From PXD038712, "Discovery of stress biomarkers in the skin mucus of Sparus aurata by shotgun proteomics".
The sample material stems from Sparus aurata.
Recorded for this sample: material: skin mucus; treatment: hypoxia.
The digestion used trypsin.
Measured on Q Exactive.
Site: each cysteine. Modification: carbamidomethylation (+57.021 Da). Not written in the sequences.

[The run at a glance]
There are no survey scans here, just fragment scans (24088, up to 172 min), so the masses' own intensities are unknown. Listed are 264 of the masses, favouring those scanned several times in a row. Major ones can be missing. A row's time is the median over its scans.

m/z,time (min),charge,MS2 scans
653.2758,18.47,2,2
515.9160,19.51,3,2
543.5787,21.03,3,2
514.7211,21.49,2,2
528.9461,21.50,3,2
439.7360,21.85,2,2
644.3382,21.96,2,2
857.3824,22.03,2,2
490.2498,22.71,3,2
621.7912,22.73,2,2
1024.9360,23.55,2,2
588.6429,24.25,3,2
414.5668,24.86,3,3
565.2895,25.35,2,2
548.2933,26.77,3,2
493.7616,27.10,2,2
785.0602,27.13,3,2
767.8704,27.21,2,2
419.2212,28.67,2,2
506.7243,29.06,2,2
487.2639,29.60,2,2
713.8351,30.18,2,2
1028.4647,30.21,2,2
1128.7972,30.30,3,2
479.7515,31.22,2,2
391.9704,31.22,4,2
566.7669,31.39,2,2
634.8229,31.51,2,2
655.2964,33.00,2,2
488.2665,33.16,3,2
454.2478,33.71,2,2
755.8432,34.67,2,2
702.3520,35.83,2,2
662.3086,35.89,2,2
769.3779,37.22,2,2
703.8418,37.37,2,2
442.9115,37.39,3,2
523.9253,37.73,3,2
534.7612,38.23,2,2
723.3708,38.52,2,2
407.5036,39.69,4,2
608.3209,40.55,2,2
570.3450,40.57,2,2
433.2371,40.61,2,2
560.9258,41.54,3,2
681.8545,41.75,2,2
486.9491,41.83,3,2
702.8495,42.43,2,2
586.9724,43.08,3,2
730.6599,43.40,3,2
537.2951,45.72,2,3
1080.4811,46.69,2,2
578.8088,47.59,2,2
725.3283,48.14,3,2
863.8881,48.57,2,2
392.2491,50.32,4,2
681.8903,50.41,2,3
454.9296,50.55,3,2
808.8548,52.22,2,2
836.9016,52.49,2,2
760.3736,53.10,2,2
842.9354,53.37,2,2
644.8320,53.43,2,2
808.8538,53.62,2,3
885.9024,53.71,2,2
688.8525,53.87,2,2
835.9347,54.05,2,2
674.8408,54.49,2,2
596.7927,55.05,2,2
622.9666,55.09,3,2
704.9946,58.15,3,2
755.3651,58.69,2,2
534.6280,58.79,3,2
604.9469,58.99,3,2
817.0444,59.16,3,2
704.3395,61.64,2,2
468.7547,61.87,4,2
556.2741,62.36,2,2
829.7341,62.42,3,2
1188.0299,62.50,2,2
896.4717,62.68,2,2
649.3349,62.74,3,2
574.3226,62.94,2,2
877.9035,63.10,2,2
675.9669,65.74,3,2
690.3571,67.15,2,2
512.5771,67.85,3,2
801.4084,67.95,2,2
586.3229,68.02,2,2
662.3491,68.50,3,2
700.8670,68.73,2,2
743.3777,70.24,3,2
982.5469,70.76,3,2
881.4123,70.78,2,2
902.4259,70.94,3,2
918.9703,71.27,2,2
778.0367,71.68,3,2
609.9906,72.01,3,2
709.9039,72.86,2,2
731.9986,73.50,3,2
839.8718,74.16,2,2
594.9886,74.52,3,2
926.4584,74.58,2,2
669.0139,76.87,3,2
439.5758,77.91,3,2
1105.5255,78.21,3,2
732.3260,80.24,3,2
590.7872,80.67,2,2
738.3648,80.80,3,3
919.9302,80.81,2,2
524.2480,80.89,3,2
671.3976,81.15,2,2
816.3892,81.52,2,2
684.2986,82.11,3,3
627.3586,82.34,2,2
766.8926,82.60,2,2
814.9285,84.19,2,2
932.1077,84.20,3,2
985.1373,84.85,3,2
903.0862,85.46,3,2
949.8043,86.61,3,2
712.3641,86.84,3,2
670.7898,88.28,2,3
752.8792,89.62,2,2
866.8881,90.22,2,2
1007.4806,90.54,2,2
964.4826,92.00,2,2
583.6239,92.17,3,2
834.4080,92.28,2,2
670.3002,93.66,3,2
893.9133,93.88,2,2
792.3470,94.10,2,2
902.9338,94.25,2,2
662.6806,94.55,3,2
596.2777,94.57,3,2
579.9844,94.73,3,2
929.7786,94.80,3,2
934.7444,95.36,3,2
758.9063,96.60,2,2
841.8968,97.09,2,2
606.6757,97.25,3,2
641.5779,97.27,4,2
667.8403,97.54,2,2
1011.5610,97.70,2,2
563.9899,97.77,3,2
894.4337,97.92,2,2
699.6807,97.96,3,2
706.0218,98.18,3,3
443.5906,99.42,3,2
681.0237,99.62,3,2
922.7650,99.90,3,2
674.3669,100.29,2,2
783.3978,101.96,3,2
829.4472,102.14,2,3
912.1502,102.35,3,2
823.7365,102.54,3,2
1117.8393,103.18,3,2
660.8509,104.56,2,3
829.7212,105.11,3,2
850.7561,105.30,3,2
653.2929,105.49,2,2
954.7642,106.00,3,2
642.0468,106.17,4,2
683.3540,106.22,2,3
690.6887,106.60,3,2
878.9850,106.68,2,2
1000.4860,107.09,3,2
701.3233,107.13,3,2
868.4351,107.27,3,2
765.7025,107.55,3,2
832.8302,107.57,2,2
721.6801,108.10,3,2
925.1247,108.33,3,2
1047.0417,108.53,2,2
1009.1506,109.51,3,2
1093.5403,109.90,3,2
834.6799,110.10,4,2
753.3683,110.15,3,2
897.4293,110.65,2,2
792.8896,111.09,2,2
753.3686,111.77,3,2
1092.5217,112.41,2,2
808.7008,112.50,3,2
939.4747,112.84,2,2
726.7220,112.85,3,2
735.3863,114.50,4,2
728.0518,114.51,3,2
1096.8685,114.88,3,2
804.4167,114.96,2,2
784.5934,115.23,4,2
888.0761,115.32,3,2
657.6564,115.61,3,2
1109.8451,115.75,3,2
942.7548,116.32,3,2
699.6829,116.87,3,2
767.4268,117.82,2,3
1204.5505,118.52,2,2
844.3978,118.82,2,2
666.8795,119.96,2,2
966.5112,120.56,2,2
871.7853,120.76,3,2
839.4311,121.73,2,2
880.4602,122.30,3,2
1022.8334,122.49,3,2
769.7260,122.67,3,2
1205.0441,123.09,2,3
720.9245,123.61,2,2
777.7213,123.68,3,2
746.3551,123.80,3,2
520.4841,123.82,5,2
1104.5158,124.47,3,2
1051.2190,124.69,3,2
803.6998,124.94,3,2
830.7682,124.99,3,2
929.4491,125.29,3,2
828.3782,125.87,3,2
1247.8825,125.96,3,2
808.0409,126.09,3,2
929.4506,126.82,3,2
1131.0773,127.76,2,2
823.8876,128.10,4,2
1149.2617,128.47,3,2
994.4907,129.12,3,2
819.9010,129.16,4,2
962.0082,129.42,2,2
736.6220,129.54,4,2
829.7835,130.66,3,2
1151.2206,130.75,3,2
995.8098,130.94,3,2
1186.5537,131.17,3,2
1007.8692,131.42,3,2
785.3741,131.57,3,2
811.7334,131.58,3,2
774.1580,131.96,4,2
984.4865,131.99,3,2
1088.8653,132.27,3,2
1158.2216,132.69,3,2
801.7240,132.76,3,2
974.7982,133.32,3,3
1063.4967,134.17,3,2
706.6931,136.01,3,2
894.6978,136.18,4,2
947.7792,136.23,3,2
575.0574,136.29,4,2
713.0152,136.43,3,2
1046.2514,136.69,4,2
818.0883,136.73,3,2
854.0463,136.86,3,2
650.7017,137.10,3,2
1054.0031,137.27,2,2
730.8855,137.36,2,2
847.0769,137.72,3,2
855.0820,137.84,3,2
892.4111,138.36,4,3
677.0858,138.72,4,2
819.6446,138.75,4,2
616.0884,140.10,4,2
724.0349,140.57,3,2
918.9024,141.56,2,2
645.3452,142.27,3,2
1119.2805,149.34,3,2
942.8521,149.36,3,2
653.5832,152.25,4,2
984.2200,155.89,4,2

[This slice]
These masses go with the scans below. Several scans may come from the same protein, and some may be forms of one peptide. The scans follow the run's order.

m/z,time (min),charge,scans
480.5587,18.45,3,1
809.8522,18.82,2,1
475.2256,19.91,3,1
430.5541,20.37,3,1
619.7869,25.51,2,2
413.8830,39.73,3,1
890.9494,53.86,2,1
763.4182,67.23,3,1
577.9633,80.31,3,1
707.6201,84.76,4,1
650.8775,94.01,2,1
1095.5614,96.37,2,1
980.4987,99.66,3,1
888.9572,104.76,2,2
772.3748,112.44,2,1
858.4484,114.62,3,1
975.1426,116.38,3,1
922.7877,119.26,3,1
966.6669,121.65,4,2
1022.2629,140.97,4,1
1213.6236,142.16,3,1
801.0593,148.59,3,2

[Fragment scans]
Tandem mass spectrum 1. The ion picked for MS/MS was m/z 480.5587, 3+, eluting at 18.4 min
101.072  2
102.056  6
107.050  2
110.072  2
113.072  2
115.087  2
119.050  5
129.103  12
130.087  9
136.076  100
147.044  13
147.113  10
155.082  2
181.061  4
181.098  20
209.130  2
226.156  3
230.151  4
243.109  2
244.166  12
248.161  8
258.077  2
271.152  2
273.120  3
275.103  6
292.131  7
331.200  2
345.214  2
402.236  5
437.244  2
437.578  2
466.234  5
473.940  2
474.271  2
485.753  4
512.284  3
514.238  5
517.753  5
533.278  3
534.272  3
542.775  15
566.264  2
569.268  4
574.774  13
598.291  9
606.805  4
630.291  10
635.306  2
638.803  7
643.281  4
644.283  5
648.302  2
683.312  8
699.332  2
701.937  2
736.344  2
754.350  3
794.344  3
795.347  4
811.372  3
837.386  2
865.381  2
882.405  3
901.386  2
Possible peptides:
#1 YQNPREADAM(+15.99)TK (confident)
From: YKT6 v-SNARE homolog (S. cerevisiae) (YKT6, A0A671Y4I5)
Ion assignments:
101.072  2 "imm(Q)"
102.056  6 "imm(E)"
107.050  2 "?"
110.072  2 "?"
113.072  2 "?"
115.087  2 "?"
119.050  5 "?"
129.103  12 "y1-H2O"
130.087  9 "y1-NH3"
136.076  100 "imm(Y)"
147.044  13 "?"
147.113  10 "y1"
155.082  2 "?"
181.061  4 "?"
181.098  20 "?"
209.130  2 "?"
226.156  3 "?"
230.151  4 "y2-H2O"
243.109  2 "internal QN"
244.166  12 "?"
248.161  8 "y2"
258.077  2 "?"
271.152  2 "?"
273.120  3 "?"
275.103  6 "b2-NH3"
292.131  7 "b2"
331.200  2 "y3-CH4SO"
345.214  2 "?"
402.236  5 "y4-CH4SO"
437.244  2 "?"
437.578  2 "?"
466.234  5 "y4"
473.940  2 "?"
474.271  2 "?"
485.753  4 "y9-CH4SO++"
512.284  3 "?"
514.238  5 "b9-H2O++"
517.753  5 "y9++"
533.278  3 "?"
534.272  3 "?"
542.775  15 "y10-CH4SO++"
566.264  2 "y10-NH3++"
569.268  4 "internal PREAD"
574.774  13 "y10++"
598.291  9 "?"
606.805  4 "y11-CH4SO++"
630.291  10 "y11-NH3++"
635.306  2 "?"
638.803  7 "y11++"
643.281  4 "?"
644.283  5 "?"
648.302  2 "?"
683.312  8 "?"
699.332  2 "?"
701.937  2 "?"
736.344  2 "?"
754.350  3 "?"
794.344  3 "?"
795.347  4 "?"
811.372  3 "?"
837.386  2 "?"
865.381  2 "?"
882.405  3 "?"
901.386  2 "?"

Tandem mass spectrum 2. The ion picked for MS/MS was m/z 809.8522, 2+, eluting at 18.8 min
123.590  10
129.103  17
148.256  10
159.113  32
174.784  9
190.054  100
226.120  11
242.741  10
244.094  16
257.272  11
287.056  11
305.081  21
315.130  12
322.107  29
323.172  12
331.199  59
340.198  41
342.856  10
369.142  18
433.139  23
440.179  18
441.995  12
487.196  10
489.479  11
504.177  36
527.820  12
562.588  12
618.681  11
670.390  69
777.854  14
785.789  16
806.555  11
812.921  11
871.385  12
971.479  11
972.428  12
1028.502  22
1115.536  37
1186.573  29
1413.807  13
Possible peptides:
#1 (+42.01)-M(+15.99)DQASGGEDPNKPSK (confident)
From: Diaphanous related formin 2 (DIAPH2, A0A671XBV4)
Ion assignments:
123.590  10 "?"
129.103  17 "y1-H2O"
148.256  10 "?"
159.113  32 "?"
174.784  9 "?"
190.054  100 "b1"
226.120  11 "?"
242.741  10 "?"
244.094  16 "internal DQ"
257.272  11 "?"
287.056  11 "?"
305.081  21 "b2"
315.130  12 "internal DQA"
322.107  29 "?"
323.172  12 "?"
331.199  59 "y3"
340.198  41 "internal PNK"
342.856  10 "?"
369.142  18 "b3-CH4SO"
433.139  23 "b3"
440.179  18 "b4-CH4SO"
441.995  12 "?"
487.196  10 "?"
489.479  11 "?"
504.177  36 "b4"
527.820  12 "?"
562.588  12 "?"
618.681  11 "?"
670.390  69 "y6"
777.854  14 "parent-CH4SO++"
785.789  16 "?"
806.555  11 "?"
812.921  11 "?"
871.385  12 "?"
971.479  11 "y9"
972.428  12 "?"
1028.502  22 "y10"
1115.536  37 "y11"
1186.573  29 "y12"
1413.807  13 "?"

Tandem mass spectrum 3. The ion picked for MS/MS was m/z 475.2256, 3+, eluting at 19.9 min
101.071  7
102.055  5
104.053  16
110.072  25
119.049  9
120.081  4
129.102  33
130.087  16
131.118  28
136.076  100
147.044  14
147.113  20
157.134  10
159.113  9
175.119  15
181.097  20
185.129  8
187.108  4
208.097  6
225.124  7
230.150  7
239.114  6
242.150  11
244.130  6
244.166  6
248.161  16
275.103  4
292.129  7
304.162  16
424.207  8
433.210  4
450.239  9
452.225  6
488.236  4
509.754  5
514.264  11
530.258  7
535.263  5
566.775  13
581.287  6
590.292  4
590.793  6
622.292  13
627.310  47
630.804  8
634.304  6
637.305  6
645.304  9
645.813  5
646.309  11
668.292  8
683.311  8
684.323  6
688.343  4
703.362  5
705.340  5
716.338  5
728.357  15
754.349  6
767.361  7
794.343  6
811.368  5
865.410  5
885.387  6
Compared with scan 1, this peptide measures about 16.00 Da lighter. Shared peaks include that scan's b2, y1 and y2. Shifted by that mass, divided by the ion's charge: scan 1's y4 to 450.239, y9++ to 509.754, y10++ to 566.775, y11++ to 630.804.
Possible peptides:
#1 YQNPREADAMTK (confident)
From: YKT6 v-SNARE homolog (S. cerevisiae) (YKT6, A0A671Y4I5)
Ion assignments:
101.071  7 "imm(Q)"
102.055  5 "imm(E)"
104.053  16 "imm(M)"
110.072  25 "?"
119.049  9 "?"
120.081  4 "?"
129.102  33 "y1-H2O"
130.087  16 "y1-NH3"
131.118  28 "?"
136.076  100 "imm(Y)"
147.044  14 "?"
147.113  20 "y1"
157.134  10 "?"
159.113  9 "?"
175.119  15 "?"
181.097  20 "y3-H2O++"
185.129  8 "?"
187.108  4 "?"
208.097  6 "?"
225.124  7 "?"
230.150  7 "y2-H2O"
239.114  6 "?"
242.150  11 "?"
244.130  6 "?"
244.166  6 "?"
248.161  16 "y2"
275.103  4 "b2-NH3"
292.129  7 "b2"
304.162  16 "?"
424.207  8 "?"
433.210  4 "y4-NH3"
450.239  9 "y4"
452.225  6 "y8-H2O++"
488.236  4 "?"
509.754  5 "y9++"
514.264  11 "?"
530.258  7 "?"
535.263  5 "?"
566.775  13 "y10++"
581.287  6 "?"
590.292  4 "?"
590.793  6 "?"
622.292  13 "y11-NH3++"
627.310  47 "?"
630.804  8 "y11++"
634.304  6 "?"
637.305  6 "?"
645.304  9 "?"
645.813  5 "?"
646.309  11 "?"
668.292  8 "?"
683.311  8 "?"
684.323  6 "?"
688.343  4 "?"
703.362  5 "?"
705.340  5 "?"
716.338  5 "?"
728.357  15 "?"
754.349  6 "?"
767.361  7 "?"
794.343  6 "?"
811.368  5 "?"
865.410  5 "?"
885.387  6 "?"

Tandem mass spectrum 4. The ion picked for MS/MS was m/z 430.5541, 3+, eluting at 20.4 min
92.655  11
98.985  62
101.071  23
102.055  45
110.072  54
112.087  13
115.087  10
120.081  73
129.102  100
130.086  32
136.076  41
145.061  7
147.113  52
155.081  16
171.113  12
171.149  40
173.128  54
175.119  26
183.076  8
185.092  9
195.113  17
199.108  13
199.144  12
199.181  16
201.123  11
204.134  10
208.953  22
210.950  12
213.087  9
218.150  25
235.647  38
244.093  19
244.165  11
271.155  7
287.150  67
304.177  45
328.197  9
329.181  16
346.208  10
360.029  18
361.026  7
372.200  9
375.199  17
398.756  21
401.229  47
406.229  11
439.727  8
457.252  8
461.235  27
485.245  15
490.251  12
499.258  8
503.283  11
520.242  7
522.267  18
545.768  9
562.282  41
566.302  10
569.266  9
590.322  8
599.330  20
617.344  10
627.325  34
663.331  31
Possible peptides:
#1 FRPPETTDQAK (confident)
From: Importin 9 (IPO9, A0A671XL07)
Ion assignments:
92.655  11 "?"
98.985  62 "?"
101.071  23 "imm(Q)"
102.055  45 "imm(E)"
110.072  54 "?"
112.087  13 "imm(R-NH3)"
115.087  10 "?"
120.081  73 "imm(F)"
129.102  100 "y1-H2O"
130.086  32 "y1-NH3"
136.076  41 "?"
145.061  7 "?"
147.113  52 "y1"
155.081  16 "?"
171.113  12 "?"
171.149  40 "?"
173.128  54 "?"
175.119  26 "?"
183.076  8 "?"
185.092  9 "?"
195.113  17 "?"
199.108  13 "?"
199.144  12 "?"
199.181  16 "?"
201.123  11 "y2-NH3"
204.134  10 "?"
208.953  22 "?"
210.950  12 "?"
213.087  9 "?"
218.150  25 "y2"
235.647  38 "?"
244.093  19 "?"
244.165  11 "?"
271.155  7 "?"
287.150  67 "b2-NH3"
304.177  45 "b2"
328.197  9 "y3-H2O"
329.181  16 "y3-NH3"
346.208  10 "y3"
360.029  18 "?"
361.026  7 "?"
372.200  9 "?"
375.199  17 "?"
398.756  21 "?"
401.229  47 "b3"
406.229  11 "?"
439.727  8 "?"
457.252  8 "?"
461.235  27 "y4"
485.245  15 "?"
490.251  12 "?"
499.258  8 "?"
503.283  11 "?"
520.242  7 "?"
522.267  18 "?"
545.768  9 "?"
562.282  41 "y5"
566.302  10 "?"
569.266  9 "?"
590.322  8 "?"
599.330  20 "a5"
617.344  10 "?"
627.325  34 "b5"
663.331  31 "y6"

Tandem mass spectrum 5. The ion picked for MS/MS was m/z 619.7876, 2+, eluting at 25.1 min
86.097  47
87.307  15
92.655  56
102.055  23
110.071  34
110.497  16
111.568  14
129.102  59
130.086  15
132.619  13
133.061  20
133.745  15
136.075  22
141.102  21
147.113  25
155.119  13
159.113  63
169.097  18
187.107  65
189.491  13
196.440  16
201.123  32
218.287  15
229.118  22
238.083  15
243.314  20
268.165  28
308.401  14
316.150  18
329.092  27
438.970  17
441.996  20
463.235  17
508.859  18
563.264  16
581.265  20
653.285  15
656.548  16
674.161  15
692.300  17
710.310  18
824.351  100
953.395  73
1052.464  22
Possible peptides:
#1 VSVEGGEERYN (confident)
From: Adducin 3 (gamma) a (ADD3, A0A671W637)
Ion assignments:
86.097  47 "?"
87.307  15 "?"
92.655  56 "?"
102.055  23 "imm(E)"
110.071  34 "?"
110.497  16 "?"
111.568  14 "?"
129.102  59 "?"
130.086  15 "?"
132.619  13 "?"
133.061  20 "y1"
133.745  15 "?"
136.075  22 "imm(Y)"
141.102  21 "?"
147.113  25 "?"
155.119  13 "?"
159.113  63 "a2"
169.097  18 "b2-H2O"
187.107  65 "b2"
189.491  13 "?"
196.440  16 "?"
201.123  32 "internal VE-CO"
218.287  15 "?"
229.118  22 "internal VE"
238.083  15 "?"
243.314  20 "?"
268.165  28 "b3-H2O"
308.401  14 "?"
316.150  18 "internal SVE"
329.092  27 "?"
438.970  17 "?"
441.996  20 "?"
463.235  17 "?"
508.859  18 "?"
563.264  16 "?"
581.265  20 "y4"
653.285  15 "?"
656.548  16 "?"
674.161  15 "?"
692.300  17 "y5-H2O"
710.310  18 "y5"
824.351  100 "y7"
953.395  73 "y8"
1052.464  22 "y9"

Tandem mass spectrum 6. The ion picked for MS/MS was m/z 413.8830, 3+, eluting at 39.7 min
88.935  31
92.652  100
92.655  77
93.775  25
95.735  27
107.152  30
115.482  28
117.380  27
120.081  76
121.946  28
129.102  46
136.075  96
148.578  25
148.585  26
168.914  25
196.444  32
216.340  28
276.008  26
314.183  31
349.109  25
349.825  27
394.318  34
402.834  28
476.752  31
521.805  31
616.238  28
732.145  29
Possible peptides:
#1 KKVGNVCFCK (possible)
From: Uncharacterized protein (A0A671XAA4), if the peptide is right
Ion assignments:
88.935  31 "?"
92.652  100 "?"
92.655  77 "?"
93.775  25 "?"
95.735  27 "?"
107.152  30 "?"
115.482  28 "?"
117.380  27 "?"
120.081  76 "imm(F)"
121.946  28 "?"
129.102  46 "b2++"
136.075  96 "?"
148.578  25 "?"
148.585  26 "?"
168.914  25 "?"
196.444  32 "?"
216.340  28 "?"
276.008  26 "?"
314.183  31 "?"
349.109  25 "?"
349.825  27 "?"
394.318  34 "?"
402.834  28 "?"
476.752  31 "?"
521.805  31 "?"
616.238  28 "?"
732.145  29 "?"

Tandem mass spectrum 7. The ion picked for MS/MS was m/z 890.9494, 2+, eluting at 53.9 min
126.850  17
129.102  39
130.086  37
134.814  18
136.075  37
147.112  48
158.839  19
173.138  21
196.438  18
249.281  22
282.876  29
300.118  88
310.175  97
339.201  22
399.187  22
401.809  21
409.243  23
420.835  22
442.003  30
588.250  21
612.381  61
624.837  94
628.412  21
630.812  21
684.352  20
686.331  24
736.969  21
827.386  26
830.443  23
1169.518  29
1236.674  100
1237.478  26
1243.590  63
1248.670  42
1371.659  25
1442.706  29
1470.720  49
Possible peptides:
#1 DTTVDGLARGEQQVYK selected as M+1 (probable)
From: Trifunctional enzyme subunit alpha, mitochondrial (HADHA, A0A671Z208)
Ion assignments:
126.850  17 "?"
129.102  39 "y1-H2O"
130.086  37 "y1-NH3"
134.814  18 "?"
136.075  37 "imm(Y)"
147.112  48 "y1"
158.839  19 "?"
173.138  21 "?"
196.438  18 "?"
249.281  22 "?"
282.876  29 "?"
300.118  88 "b3-H2O"
310.175  97 "y2"
339.201  22 "?"
399.187  22 "b4-H2O"
401.809  21 "?"
409.243  23 "y3"
420.835  22 "?"
442.003  30 "?"
588.250  21 "?"
612.381  61 "?"
624.837  94 "y11++"
628.412  21 "?"
630.812  21 "?"
684.352  20 "?"
686.331  24 "b13++"
736.969  21 "?"
827.386  26 "?"
830.443  23 "?"
1169.518  29 "?"
1236.674  100 "?"
1237.478  26 "?"
1243.590  63 "b12"
1248.670  42 "y11"
1371.659  25 "b13"
1442.706  29 "?"
1470.720  49 "b14"

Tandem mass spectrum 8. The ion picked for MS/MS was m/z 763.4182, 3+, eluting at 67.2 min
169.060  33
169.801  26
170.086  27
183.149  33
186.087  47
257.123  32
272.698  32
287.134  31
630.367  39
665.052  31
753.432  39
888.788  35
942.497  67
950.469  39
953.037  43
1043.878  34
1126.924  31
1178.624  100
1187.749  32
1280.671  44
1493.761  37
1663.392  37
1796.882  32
Possible peptides:
#1 GQAGAPISLTLTPAEQPARPQGK (possible)
From: RAB, member RAS oncogene family like 6 (RABL6, A0A671V267), if the peptide is right
Ion assignments:
169.060  33 "b2-NH3"
169.801  26 "?"
170.086  27 "?"
183.149  33 "?"
186.087  47 "b2"
257.123  32 "b3"
272.698  32 "?"
287.134  31 "?"
630.367  39 "?"
665.052  31 "?"
753.432  39 "y7"
888.788  35 "?"
942.497  67 "?"
950.469  39 "?"
953.037  43 "?"
1043.878  34 "?"
1126.924  31 "?"
1178.624  100 "y11"
1187.749  32 "?"
1280.671  44 "?"
1493.761  37 "?"
1663.392  37 "?"
1796.882  32 "?"

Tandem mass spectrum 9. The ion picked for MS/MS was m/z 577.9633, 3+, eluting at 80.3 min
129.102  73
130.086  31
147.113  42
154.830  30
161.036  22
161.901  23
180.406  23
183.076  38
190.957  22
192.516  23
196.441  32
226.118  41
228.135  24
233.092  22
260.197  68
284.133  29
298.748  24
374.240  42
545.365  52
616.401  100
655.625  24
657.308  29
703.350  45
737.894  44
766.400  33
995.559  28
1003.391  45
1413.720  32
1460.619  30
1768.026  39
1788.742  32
Possible peptides:
#1 (+42.01)-ASGGESKNDDLATAILK (probable)
From: Transitional endoplasmic reticulum ATPase (VCP, A0A671VWG5)
Ion assignments:
129.102  73 "y1-H2O"
130.086  31 "y1-NH3"
147.113  42 "y1"
154.830  30 "?"
161.036  22 "?"
161.901  23 "?"
180.406  23 "?"
183.076  38 "b2-H2O"
190.957  22 "?"
192.516  23 "?"
196.441  32 "?"
226.118  41 "?"
228.135  24 "?"
233.092  22 "?"
260.197  68 "y2"
284.133  29 "?"
298.748  24 "?"
374.240  42 "?"
545.365  52 "y5"
616.401  100 "y6"
655.625  24 "?"
657.308  29 "?"
703.350  45 "?"
737.894  44 "y14++"
766.400  33 "y15++"
995.559  28 "?"
1003.391  45 "b10"
1413.720  32 "?"
1460.619  30 "?"
1768.026  39 "?"
1788.742  32 "?"

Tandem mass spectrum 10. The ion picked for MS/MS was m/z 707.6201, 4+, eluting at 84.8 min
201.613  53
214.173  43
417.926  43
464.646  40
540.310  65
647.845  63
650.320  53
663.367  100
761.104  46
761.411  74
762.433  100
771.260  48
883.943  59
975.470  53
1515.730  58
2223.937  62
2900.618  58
Possible peptides:
#1 NRPNRLIVDESINEDNSVVSLSQTK (possible)
From: Transitional endoplasmic reticulum ATPase (VCP, A0A671VWG5), if the peptide is right
Ion assignments:
201.613  53 "?"
214.173  43 "?"
417.926  43 "?"
464.646  40 "?"
540.310  65 "?"
647.845  63 "b11++"
650.320  53 "?"
663.367  100 "y6"
761.104  46 "?"
761.411  74 "b13++"
762.433  100 "y7"
771.260  48 "?"
883.943  59 "?"
975.470  53 "b17-NH3++"
1515.730  58 "?"
2223.937  62 "?"
2900.618  58 "?"

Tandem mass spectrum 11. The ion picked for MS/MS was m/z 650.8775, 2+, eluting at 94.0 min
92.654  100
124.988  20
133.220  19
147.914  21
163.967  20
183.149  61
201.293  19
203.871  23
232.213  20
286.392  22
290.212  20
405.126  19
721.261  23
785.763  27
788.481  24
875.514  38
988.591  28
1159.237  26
Possible peptides:
#1 SGAPISSLAGLSLK (possible)
From: Dynactin subunit 4 (DCTN4, A0A671U0D3), if the peptide is right
Ion assignments:
92.654  100 "?"
124.988  20 "?"
133.220  19 "?"
147.914  21 "?"
163.967  20 "?"
183.149  61 "?"
201.293  19 "?"
203.871  23 "?"
232.213  20 "?"
286.392  22 "?"
290.212  20 "?"
405.126  19 "?"
721.261  23 "?"
785.763  27 "?"
788.481  24 "y8"
875.514  38 "y9"
988.591  28 "y10"
1159.237  26 "?"

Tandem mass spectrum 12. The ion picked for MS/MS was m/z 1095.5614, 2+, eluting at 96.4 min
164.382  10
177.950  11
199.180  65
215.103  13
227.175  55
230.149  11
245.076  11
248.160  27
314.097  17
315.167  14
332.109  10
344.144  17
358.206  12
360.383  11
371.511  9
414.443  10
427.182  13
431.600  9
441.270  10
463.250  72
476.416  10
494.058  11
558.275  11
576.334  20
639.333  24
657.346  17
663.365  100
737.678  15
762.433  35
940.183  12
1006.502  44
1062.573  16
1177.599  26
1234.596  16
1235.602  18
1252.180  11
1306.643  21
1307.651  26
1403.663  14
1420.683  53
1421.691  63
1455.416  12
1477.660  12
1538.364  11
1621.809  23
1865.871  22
Possible peptides:
#1 LIVDESINEDNSVVSLSQTK (confident)
From: Transitional endoplasmic reticulum ATPase (VCP, A0A671VWG5)
Ion assignments:
164.382  10 "?"
177.950  11 "?"
199.180  65 "a2"
215.103  13 "internal VD"
227.175  55 "b2"
230.149  11 "y2-H2O"
245.076  11 "internal DE"
248.160  27 "y2"
314.097  17 "internal DES-H2O"
315.167  14 "internal SIN"
332.109  10 "internal DES"
344.144  17 "internal VDE"
358.206  12 "y3-H2O"
360.383  11 "?"
371.511  9 "?"
414.443  10 "?"
427.182  13 "?"
431.600  9 "?"
441.270  10 "b4"
463.250  72 "y4"
476.416  10 "?"
494.058  11 "?"
558.275  11 "?"
576.334  20 "y5"
639.333  24 "b6-H2O"
657.346  17 "b6"
663.365  100 "y6"
737.678  15 "?"
762.433  35 "y7"
940.183  12 "?"
1006.502  44 "?"
1062.573  16 "y10"
1177.599  26 "y11"
1234.596  16 "?"
1235.602  18 "?"
1252.180  11 "?"
1306.643  21 "y12"
1307.651  26 "y12 iso1"
1403.663  14 "y13-NH3"
1420.683  53 "y13"
1421.691  63 "y13 iso1"
1455.416  12 "?"
1477.660  12 "?"
1538.364  11 "?"
1621.809  23 "?"
1865.871  22 "?"

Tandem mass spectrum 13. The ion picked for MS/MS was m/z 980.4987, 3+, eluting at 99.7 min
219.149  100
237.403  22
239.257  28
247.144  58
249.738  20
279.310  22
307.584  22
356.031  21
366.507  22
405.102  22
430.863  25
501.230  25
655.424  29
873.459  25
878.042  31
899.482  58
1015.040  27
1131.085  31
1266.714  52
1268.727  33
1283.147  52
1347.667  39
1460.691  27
Possible peptides:
#1 FVESNTSEWLDIHNPATNEVVGRVPK selected as M+1 (possible)
From: Methylmalonate-semialdehyde/malonate-semialdehyde dehydrogenase [acylating], mitochondrial (ALDH6A1, A0A671YPH3), if the peptide is right
Ion assignments:
219.149  100 "a2"
237.403  22 "?"
239.257  28 "?"
247.144  58 "b2"
249.738  20 "?"
279.310  22 "?"
307.584  22 "?"
356.031  21 "?"
366.507  22 "?"
405.102  22 "?"
430.863  25 "?"
501.230  25 "?"
655.424  29 "y6"
873.459  25 "y16++"
878.042  31 "?"
899.482  58 "?"
1015.040  27 "?"
1131.085  31 "y20++"
1266.714  52 "y12"
1268.727  33 "?"
1283.147  52 "?"
1347.667  39 "?"
1460.691  27 "?"

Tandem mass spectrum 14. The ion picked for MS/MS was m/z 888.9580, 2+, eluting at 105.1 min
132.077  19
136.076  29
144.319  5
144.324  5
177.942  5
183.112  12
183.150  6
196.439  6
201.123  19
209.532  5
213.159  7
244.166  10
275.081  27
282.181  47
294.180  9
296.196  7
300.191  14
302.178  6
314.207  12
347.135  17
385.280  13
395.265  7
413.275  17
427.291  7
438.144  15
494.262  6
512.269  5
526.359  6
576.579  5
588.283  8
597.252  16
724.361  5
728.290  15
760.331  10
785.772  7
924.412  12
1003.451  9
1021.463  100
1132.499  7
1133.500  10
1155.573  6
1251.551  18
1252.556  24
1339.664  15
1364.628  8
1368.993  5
Possible peptides:
#1 VTVLITEPPVMYGDDK (confident)
From: Kallikrein-15-like (LOC115589334, A0A671VXU5)
Ion assignments:
132.077  19 "?"
136.076  29 "imm(Y)"
144.319  5 "?"
144.324  5 "?"
177.942  5 "?"
183.112  12 "b2-H2O"
183.150  6 "?"
196.439  6 "?"
201.123  19 "b2"
209.532  5 "?"
213.159  7 "internal VL"
244.166  10 "?"
275.081  27 "?"
282.181  47 "b3-H2O"
294.180  9 "internal PPV"
296.196  7 "internal TVL-H2O"
300.191  14 "b3"
302.178  6 "?"
314.207  12 "internal TVL"
347.135  17 "?"
385.280  13 "a4"
395.265  7 "b4-H2O"
413.275  17 "b4"
427.291  7 "internal TVLI"
438.144  15 "?"
494.262  6 "?"
512.269  5 "?"
526.359  6 "b5"
576.579  5 "?"
588.283  8 "internal PPVMY"
597.252  16 "y5"
724.361  5 "?"
728.290  15 "y6"
760.331  10 "?"
785.772  7 "?"
924.412  12 "y8"
1003.451  9 "y9-H2O"
1021.463  100 "y9"
1132.499  7 "y10-H2O"
1133.500  10 "?"
1155.573  6 "?"
1251.551  18 "y11"
1252.556  24 "y11 iso1"
1339.664  15 "?"
1364.628  8 "y12"
1368.993  5 "?"

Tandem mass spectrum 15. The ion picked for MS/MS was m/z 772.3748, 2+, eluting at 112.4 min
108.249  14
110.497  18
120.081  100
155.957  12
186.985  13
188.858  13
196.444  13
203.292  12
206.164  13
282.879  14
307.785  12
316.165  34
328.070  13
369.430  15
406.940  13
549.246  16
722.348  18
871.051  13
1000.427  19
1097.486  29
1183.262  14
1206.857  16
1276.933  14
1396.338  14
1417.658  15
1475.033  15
Possible peptides:
#1 VSFLPYDWSTNSK (probable)
From: Zgc:152951 (zgc:152951, A0A671XD13)
Ion assignments:
108.249  14 "?"
110.497  18 "?"
120.081  100 "imm(F)"
155.957  12 "?"
186.985  13 "?"
188.858  13 "?"
196.444  13 "?"
203.292  12 "?"
206.164  13 "?"
282.879  14 "?"
307.785  12 "?"
316.165  34 "b3-H2O"
328.070  13 "?"
369.430  15 "?"
406.940  13 "?"
549.246  16 "y9++"
722.348  18 "y6"
871.051  13 "?"
1000.427  19 "y8"
1097.486  29 "y9"
1183.262  14 "?"
1206.857  16 "?"
1276.933  14 "?"
1396.338  14 "?"
1417.658  15 "?"
1475.033  15 "?"

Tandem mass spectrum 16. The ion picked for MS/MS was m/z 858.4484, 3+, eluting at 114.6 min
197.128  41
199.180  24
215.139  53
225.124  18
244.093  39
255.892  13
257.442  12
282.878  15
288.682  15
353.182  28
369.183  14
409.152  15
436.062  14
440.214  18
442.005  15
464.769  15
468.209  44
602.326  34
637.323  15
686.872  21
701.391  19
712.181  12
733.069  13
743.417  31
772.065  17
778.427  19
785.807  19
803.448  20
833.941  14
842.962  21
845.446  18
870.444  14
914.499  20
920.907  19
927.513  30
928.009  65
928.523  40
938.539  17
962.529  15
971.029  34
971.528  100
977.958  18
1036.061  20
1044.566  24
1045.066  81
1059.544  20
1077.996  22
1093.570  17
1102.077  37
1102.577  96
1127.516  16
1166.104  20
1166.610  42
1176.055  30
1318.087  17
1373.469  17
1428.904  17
Possible peptides:
#1 EIQDFSGLQALRLEGNTVGVEAAR (probable)
From: Ran GTPase-activating protein 1 (RANGAP1, A0A671W4I6)
Ion assignments:
197.128  41 "?"
199.180  24 "?"
215.139  53 "a2"
225.124  18 "b2-H2O"
244.093  39 "?"
255.892  13 "?"
257.442  12 "?"
282.878  15 "?"
288.682  15 "?"
353.182  28 "b3-H2O"
369.183  14 "?"
409.152  15 "?"
436.062  14 "?"
440.214  18 "?"
442.005  15 "?"
464.769  15 "?"
468.209  44 "b4-H2O"
602.326  34 "y6"
637.323  15 "?"
686.872  21 "?"
701.391  19 "y7"
712.181  12 "?"
733.069  13 "?"
743.417  31 "?"
772.065  17 "?"
778.427  19 "y15++"
785.807  19 "?"
803.448  20 "?"
833.941  14 "y16-NH3++"
842.962  21 "?"
845.446  18 "?"
870.444  14 "?"
914.499  20 "?"
920.907  19 "?"
927.513  30 "y18++"
928.009  65 "?"
928.523  40 "?"
938.539  17 "?"
962.529  15 "?"
971.029  34 "y19++"
971.528  100 "?"
977.958  18 "?"
1036.061  20 "?"
1044.566  24 "y20++"
1045.066  81 "?"
1059.544  20 "?"
1077.996  22 "?"
1093.570  17 "y21-NH3++"
1102.077  37 "y21++"
1102.577  96 "y21++ iso1"
1127.516  16 "?"
1166.104  20 "y22++"
1166.610  42 "y22++ iso1"
1176.055  30 "?"
1318.087  17 "?"
1373.469  17 "?"
1428.904  17 "?"

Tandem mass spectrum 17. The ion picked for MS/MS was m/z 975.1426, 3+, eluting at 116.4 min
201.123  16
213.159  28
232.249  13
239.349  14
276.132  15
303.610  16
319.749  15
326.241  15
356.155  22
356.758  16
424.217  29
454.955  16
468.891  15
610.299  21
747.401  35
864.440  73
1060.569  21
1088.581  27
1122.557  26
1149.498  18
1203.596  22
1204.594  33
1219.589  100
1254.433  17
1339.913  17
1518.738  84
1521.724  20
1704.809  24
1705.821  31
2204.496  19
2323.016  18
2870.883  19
Possible peptides:
#1 VLEEFSRQVDSIDWPSGNPETINYK (probable)
From: YKT6 v-SNARE homolog (S. cerevisiae) (YKT6, A0A671Y4I5)
Ion assignments:
201.123  16 "internal SI"
213.159  28 "b2"
232.249  13 "?"
239.349  14 "?"
276.132  15 "?"
303.610  16 "?"
319.749  15 "?"
326.241  15 "?"
356.155  22 "internal PSGN"
356.758  16 "?"
424.217  29 "y3"
454.955  16 "?"
468.891  15 "?"
610.299  21 "y11++"
747.401  35 "?"
864.440  73 "y7"
1060.569  21 "?"
1088.581  27 "?"
1122.557  26 "?"
1149.498  18 "?"
1203.596  22 "b10"
1204.594  33 "b10 iso1"
1219.589  100 "y11"
1254.433  17 "?"
1339.913  17 "?"
1518.738  84 "b13"
1521.724  20 "?"
1704.809  24 "b14"
1705.821  31 "b14 iso1"
2204.496  19 "?"
2323.016  18 "?"
2870.883  19 "?"

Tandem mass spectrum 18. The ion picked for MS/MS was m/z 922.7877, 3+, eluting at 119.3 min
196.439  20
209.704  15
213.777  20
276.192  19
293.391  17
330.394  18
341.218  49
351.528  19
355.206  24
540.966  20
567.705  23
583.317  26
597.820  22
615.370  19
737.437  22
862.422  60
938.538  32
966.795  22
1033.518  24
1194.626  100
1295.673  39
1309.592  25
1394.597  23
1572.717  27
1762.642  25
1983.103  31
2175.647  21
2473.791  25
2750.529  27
Possible peptides:
#1 MRQFEAVYGNQFTPCQLLLDHAK (possible)
From: Trifunctional enzyme subunit alpha, mitochondrial (HADHA, A0A671Z208), if the peptide is right
Ion assignments:
196.439  20 "?"
209.704  15 "?"
213.777  20 "?"
276.192  19 "?"
293.391  17 "?"
330.394  18 "?"
341.218  49 "?"
351.528  19 "?"
355.206  24 "y3"
540.966  20 "?"
567.705  23 "?"
583.317  26 "y5"
597.820  22 "y10++"
615.370  19 "?"
737.437  22 "?"
862.422  60 "b7"
938.538  32 "?"
966.795  22 "?"
1033.518  24 "?"
1194.626  100 "y10"
1295.673  39 "y11"
1309.592  25 "?"
1394.597  23 "?"
1572.717  27 "b13"
1762.642  25 "?"
1983.103  31 "?"
2175.647  21 "?"
2473.791  25 "?"
2750.529  27 "?"

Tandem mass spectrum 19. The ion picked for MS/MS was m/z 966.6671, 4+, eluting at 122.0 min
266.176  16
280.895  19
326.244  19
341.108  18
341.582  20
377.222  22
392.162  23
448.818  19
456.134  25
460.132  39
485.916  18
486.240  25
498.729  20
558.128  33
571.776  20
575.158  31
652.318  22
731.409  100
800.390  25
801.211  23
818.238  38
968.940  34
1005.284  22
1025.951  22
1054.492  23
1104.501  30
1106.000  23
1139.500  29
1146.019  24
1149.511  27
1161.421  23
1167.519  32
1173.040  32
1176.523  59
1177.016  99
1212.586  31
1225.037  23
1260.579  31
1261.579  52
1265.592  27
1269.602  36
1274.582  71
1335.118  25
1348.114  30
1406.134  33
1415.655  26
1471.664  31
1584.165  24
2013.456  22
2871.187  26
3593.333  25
Possible peptides:
#1 GFGSFRFPSSAAGGSGPSHGSGGTGSGPVFNEDNDDDLYG (possible)
From: Transitional endoplasmic reticulum ATPase (VCP, A0A671VWG5), if the peptide is right
Ion assignments:
266.176  16 "?"
280.895  19 "?"
326.244  19 "?"
341.108  18 "?"
341.582  20 "?"
377.222  22 "?"
392.162  23 "?"
448.818  19 "?"
456.134  25 "?"
460.132  39 "internal DNDD"
485.916  18 "?"
486.240  25 "?"
498.729  20 "?"
558.128  33 "?"
571.776  20 "?"
575.158  31 "?"
652.318  22 "b6"
731.409  100 "?"
800.390  25 "?"
801.211  23 "?"
818.238  38 "?"
968.940  34 "?"
1005.284  22 "?"
1025.951  22 "?"
1054.492  23 "?"
1104.501  30 "b25++"
1106.000  23 "?"
1139.500  29 "b26-NH3++"
1146.019  24 "?"
1149.511  27 "?"
1161.421  23 "?"
1167.519  32 "b27-H2O++"
1173.040  32 "?"
1176.523  59 "b27++"
1177.016  99 "b27++ iso1"
1212.586  31 "b12"
1225.037  23 "b28++"
1260.579  31 "?"
1261.579  52 "?"
1265.592  27 "b29-H2O++"
1269.602  36 "b13"
1274.582  71 "b29++"
1335.118  25 "?"
1348.114  30 "b30++"
1406.134  33 "?"
1415.655  26 "?"
1471.664  31 "?"
1584.165  24 "?"
2013.456  22 "?"
2871.187  26 "?"
3593.333  25 "?"

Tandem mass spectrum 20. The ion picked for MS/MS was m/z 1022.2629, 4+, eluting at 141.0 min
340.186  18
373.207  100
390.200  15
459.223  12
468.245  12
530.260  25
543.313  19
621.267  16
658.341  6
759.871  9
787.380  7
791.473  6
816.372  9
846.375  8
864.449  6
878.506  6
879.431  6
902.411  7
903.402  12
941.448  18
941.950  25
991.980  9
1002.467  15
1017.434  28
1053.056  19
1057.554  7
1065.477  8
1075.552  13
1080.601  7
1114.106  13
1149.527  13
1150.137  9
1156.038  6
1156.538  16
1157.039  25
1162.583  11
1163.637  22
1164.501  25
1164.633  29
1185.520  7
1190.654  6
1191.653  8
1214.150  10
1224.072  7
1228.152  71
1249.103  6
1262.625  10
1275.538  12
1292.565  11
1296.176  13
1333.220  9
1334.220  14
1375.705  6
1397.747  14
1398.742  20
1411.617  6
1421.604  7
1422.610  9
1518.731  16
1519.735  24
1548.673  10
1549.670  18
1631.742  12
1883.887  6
Possible peptides:
#1 ALDRCTEGVFLLTTSPRPVLVEPLEQFDDEDGLPEK (confident)
From: Splicing factor proline/glutamine-rich (sfpq, A0A671YVS8)
Ion assignments:
340.186  18 "internal EPL"
373.207  100 "y3"
390.200  15 "?"
459.223  12 "?"
468.245  12 "internal PLEQ"
530.260  25 "?"
543.313  19 "y5"
621.267  16 "?"
658.341  6 "y6"
759.871  9 "?"
787.380  7 "y7"
791.473  6 "?"
816.372  9 "y14++"
846.375  8 "b7"
864.449  6 "?"
878.506  6 "?"
879.431  6 "?"
902.411  7 "y8"
903.402  12 "b8"
941.448  18 "?"
941.950  25 "?"
991.980  9 "?"
1002.467  15 "b9"
1017.434  28 "y9"
1053.056  19 "?"
1057.554  7 "b19++"
1065.477  8 "?"
1075.552  13 "?"
1080.601  7 "?"
1114.106  13 "b20++"
1149.527  13 "b10"
1150.137  9 "?"
1156.038  6 "?"
1156.538  16 "?"
1157.039  25 "?"
1162.583  11 "?"
1163.637  22 "b21++"
1164.501  25 "y10"
1164.633  29 "?"
1185.520  7 "?"
1190.654  6 "?"
1191.653  8 "?"
1214.150  10 "?"
1224.072  7 "?"
1228.152  71 "b22++"
1249.103  6 "?"
1262.625  10 "b11"
1275.538  12 "y11-NH3"
1292.565  11 "y11"
1296.176  13 "?"
1333.220  9 "b24++"
1334.220  14 "?"
1375.705  6 "b12"
1397.747  14 "b25++"
1398.742  20 "?"
1411.617  6 "?"
1421.604  7 "y12"
1422.610  9 "y12 iso1"
1518.731  16 "?"
1519.735  24 "?"
1548.673  10 "?"
1549.670  18 "?"
1631.742  12 "y14"
1883.887  6 "?"

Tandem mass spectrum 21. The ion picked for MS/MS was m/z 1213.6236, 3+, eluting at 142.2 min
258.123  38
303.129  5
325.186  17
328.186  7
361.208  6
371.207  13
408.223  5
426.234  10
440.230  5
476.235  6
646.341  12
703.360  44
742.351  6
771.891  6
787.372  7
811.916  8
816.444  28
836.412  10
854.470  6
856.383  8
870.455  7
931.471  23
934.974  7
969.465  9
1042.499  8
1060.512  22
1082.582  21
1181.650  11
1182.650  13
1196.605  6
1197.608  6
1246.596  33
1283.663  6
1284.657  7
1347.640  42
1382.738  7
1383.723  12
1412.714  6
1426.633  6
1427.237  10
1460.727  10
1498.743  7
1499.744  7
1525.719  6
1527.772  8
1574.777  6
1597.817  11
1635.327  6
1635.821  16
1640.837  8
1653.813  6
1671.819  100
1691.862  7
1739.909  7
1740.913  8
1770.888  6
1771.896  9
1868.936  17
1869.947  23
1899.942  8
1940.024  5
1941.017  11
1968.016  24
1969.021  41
Possible peptides:
#1 WALSQSNPSALRETVVEVPNITWEDIGGLDDVK (probable)
From: Transitional endoplasmic reticulum ATPase (VCP, A0A671VWG5)
Ion assignments:
258.123  38 "b2"
303.129  5 "internal SQS"
325.186  17 "internal PNI"
328.186  7 "internal VVE"
361.208  6 "y3"
371.207  13 "b3"
408.223  5 "?"
426.234  10 "internal PNIT"
440.230  5 "b4-H2O"
476.235  6 "y4"
646.341  12 "y6"
703.360  44 "y7"
742.351  6 "?"
771.891  6 "?"
787.372  7 "b7"
811.916  8 "b15-H2O++"
816.444  28 "y8"
836.412  10 "y15++"
854.470  6 "?"
856.383  8 "?"
870.455  7 "b16++"
931.471  23 "y9"
934.974  7 "b17++"
969.465  9 "?"
1042.499  8 "b10"
1060.512  22 "y10"
1082.582  21 "?"
1181.650  11 "?"
1182.650  13 "?"
1196.605  6 "?"
1197.608  6 "?"
1246.596  33 "y11"
1283.663  6 "?"
1284.657  7 "?"
1347.640  42 "y12"
1382.738  7 "?"
1383.723  12 "?"
1412.714  6 "?"
1426.633  6 "?"
1427.237  10 "?"
1460.727  10 "y13"
1498.743  7 "?"
1499.744  7 "?"
1525.719  6 "?"
1527.772  8 "?"
1574.777  6 "y14"
1597.817  11 "?"
1635.327  6 "?"
1635.821  16 "?"
1640.837  8 "b15"
1653.813  6 "y15-H2O"
1671.819  100 "y15"
1691.862  7 "?"
1739.909  7 "b16"
1740.913  8 "b16 iso1"
1770.888  6 "y16"
1771.896  9 "y16 iso1"
1868.936  17 "b17"
1869.947  23 "b17 iso1"
1899.942  8 "y17"
1940.024  5 "a18"
1941.017  11 "a18 iso1"
1968.016  24 "b18"
1969.021  41 "b18 iso1"

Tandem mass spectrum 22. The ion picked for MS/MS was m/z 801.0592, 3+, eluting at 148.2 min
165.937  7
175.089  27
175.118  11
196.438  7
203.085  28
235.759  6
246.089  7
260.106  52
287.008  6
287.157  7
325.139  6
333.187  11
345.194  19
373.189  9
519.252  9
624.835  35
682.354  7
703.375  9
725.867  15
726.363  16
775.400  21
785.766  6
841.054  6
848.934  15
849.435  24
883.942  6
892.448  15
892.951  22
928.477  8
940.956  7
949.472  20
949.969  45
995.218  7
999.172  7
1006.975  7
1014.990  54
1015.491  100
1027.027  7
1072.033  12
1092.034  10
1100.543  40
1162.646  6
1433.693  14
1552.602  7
Possible peptides:
#1 AMGIMNSFVSDIFERIAGEASR (confident)
From: Histone H2A (A0A671TSD9)
Ion assignments:
165.937  7 "?"
175.089  27 "a2"
175.118  11 "y1"
196.438  7 "?"
203.085  28 "b2"
235.759  6 "?"
246.089  7 "internal MN"
260.106  52 "b3"
287.008  6 "?"
287.157  7 "?"
325.139  6 "?"
333.187  11 "y3"
345.194  19 "a4"
373.189  9 "b4"
519.252  9 "y5"
624.835  35 "y11++"
682.354  7 "y12++"
703.375  9 "y7"
725.867  15 "y13++"
726.363  16 "y13++ iso1"
775.400  21 "y14++"
785.766  6 "?"
841.054  6 "?"
848.934  15 "y15++"
849.435  24 "y15++ iso1"
883.942  6 "y16-NH3++"
892.448  15 "y16++"
892.951  22 "y16++ iso1"
928.477  8 "?"
940.956  7 "y17-NH3++"
949.472  20 "y17++"
949.969  45 "y17++ iso1"
995.218  7 "?"
999.172  7 "?"
1006.975  7 "?"
1014.990  54 "y18++"
1015.491  100 "y18++ iso1"
1027.027  7 "?"
1072.033  12 "?"
1092.034  10 "?"
1100.543  40 "?"
1162.646  6 "?"
1433.693  14 "y13-NH3"
1552.602  7 "?"

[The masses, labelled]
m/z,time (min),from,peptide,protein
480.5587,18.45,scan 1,YQNPREADAM(+15.99)TK,YKT6
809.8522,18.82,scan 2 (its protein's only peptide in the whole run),(+42.01)-M(+15.99)DQASGGEDPNKPSK,DIAPH2 (rests on one peptide)
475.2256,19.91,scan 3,YQNPREADAMTK,YKT6
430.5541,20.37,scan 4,FRPPETTDQAK,IPO9
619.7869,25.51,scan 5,VSVEGGEERYN,ADD3
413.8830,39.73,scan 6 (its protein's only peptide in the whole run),KKVGNVCFCK (uncertain),"Uncharacterized protein (A0A671XAA4), if the peptide is right (rests on one peptide)"
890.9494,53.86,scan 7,DTTVDGLARGEQQVYK selected as M+1,HADHA
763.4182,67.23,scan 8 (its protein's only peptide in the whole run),GQAGAPISLTLTPAEQPARPQGK (uncertain),"RABL6, if the peptide is right (rests on one peptide)"
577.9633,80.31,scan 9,(+42.01)-ASGGESKNDDLATAILK,VCP
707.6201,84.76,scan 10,NRPNRLIVDESINEDNSVVSLSQTK (uncertain),"VCP, if the peptide is right"
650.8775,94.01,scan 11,SGAPISSLAGLSLK (uncertain),"DCTN4, if the peptide is right"
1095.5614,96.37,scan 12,LIVDESINEDNSVVSLSQTK,VCP
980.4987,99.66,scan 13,FVESNTSEWLDIHNPATNEVVGRVPK selected as M+1 (uncertain),"ALDH6A1, if the peptide is right"
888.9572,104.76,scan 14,VTVLITEPPVMYGDDK,Kallikrein-15-like (A0A671VXU5)
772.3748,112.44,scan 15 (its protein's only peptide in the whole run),VSFLPYDWSTNSK,Zgc:152951 (A0A671XD13) (rests on one peptide)
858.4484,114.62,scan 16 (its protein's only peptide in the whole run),EIQDFSGLQALRLEGNTVGVEAAR,RANGAP1 (rests on one peptide)
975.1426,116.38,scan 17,VLEEFSRQVDSIDWPSGNPETINYK,YKT6
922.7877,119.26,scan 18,MRQFEAVYGNQFTPCQLLLDHAK (uncertain),"HADHA, if the peptide is right"
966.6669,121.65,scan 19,GFGSFRFPSSAAGGSGPSHGSGGTGSGPVFNEDNDDDLYG (uncertain),"VCP, if the peptide is right"
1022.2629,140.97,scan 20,ALDRCTEGVFLLTTSPRPVLVEPLEQFDDEDGLPEK,sfpq
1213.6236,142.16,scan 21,WALSQSNPSALRETVVEVPNITWEDIGGLDDVK,VCP
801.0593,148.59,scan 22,AMGIMNSFVSDIFERIAGEASR,Histone H2A (A0A671TSD9)

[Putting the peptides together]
- Scans 1, 3 and 17: 2 peptides of YKT6 v-SNARE homolog (S. cerevisiae) (YKT6, A0A671Y4I5). These scans cover residues 114-138 and 147-158 of its 215 residues.
- Scans 9, 12 and 21: 3 peptides of Transitional endoplasmic reticulum ATPase (VCP, A0A671VWG5). These scans cover residues 2-18, 26-45 and 454-486 of its 806 residues. Scans 10 and 19 may belong here too.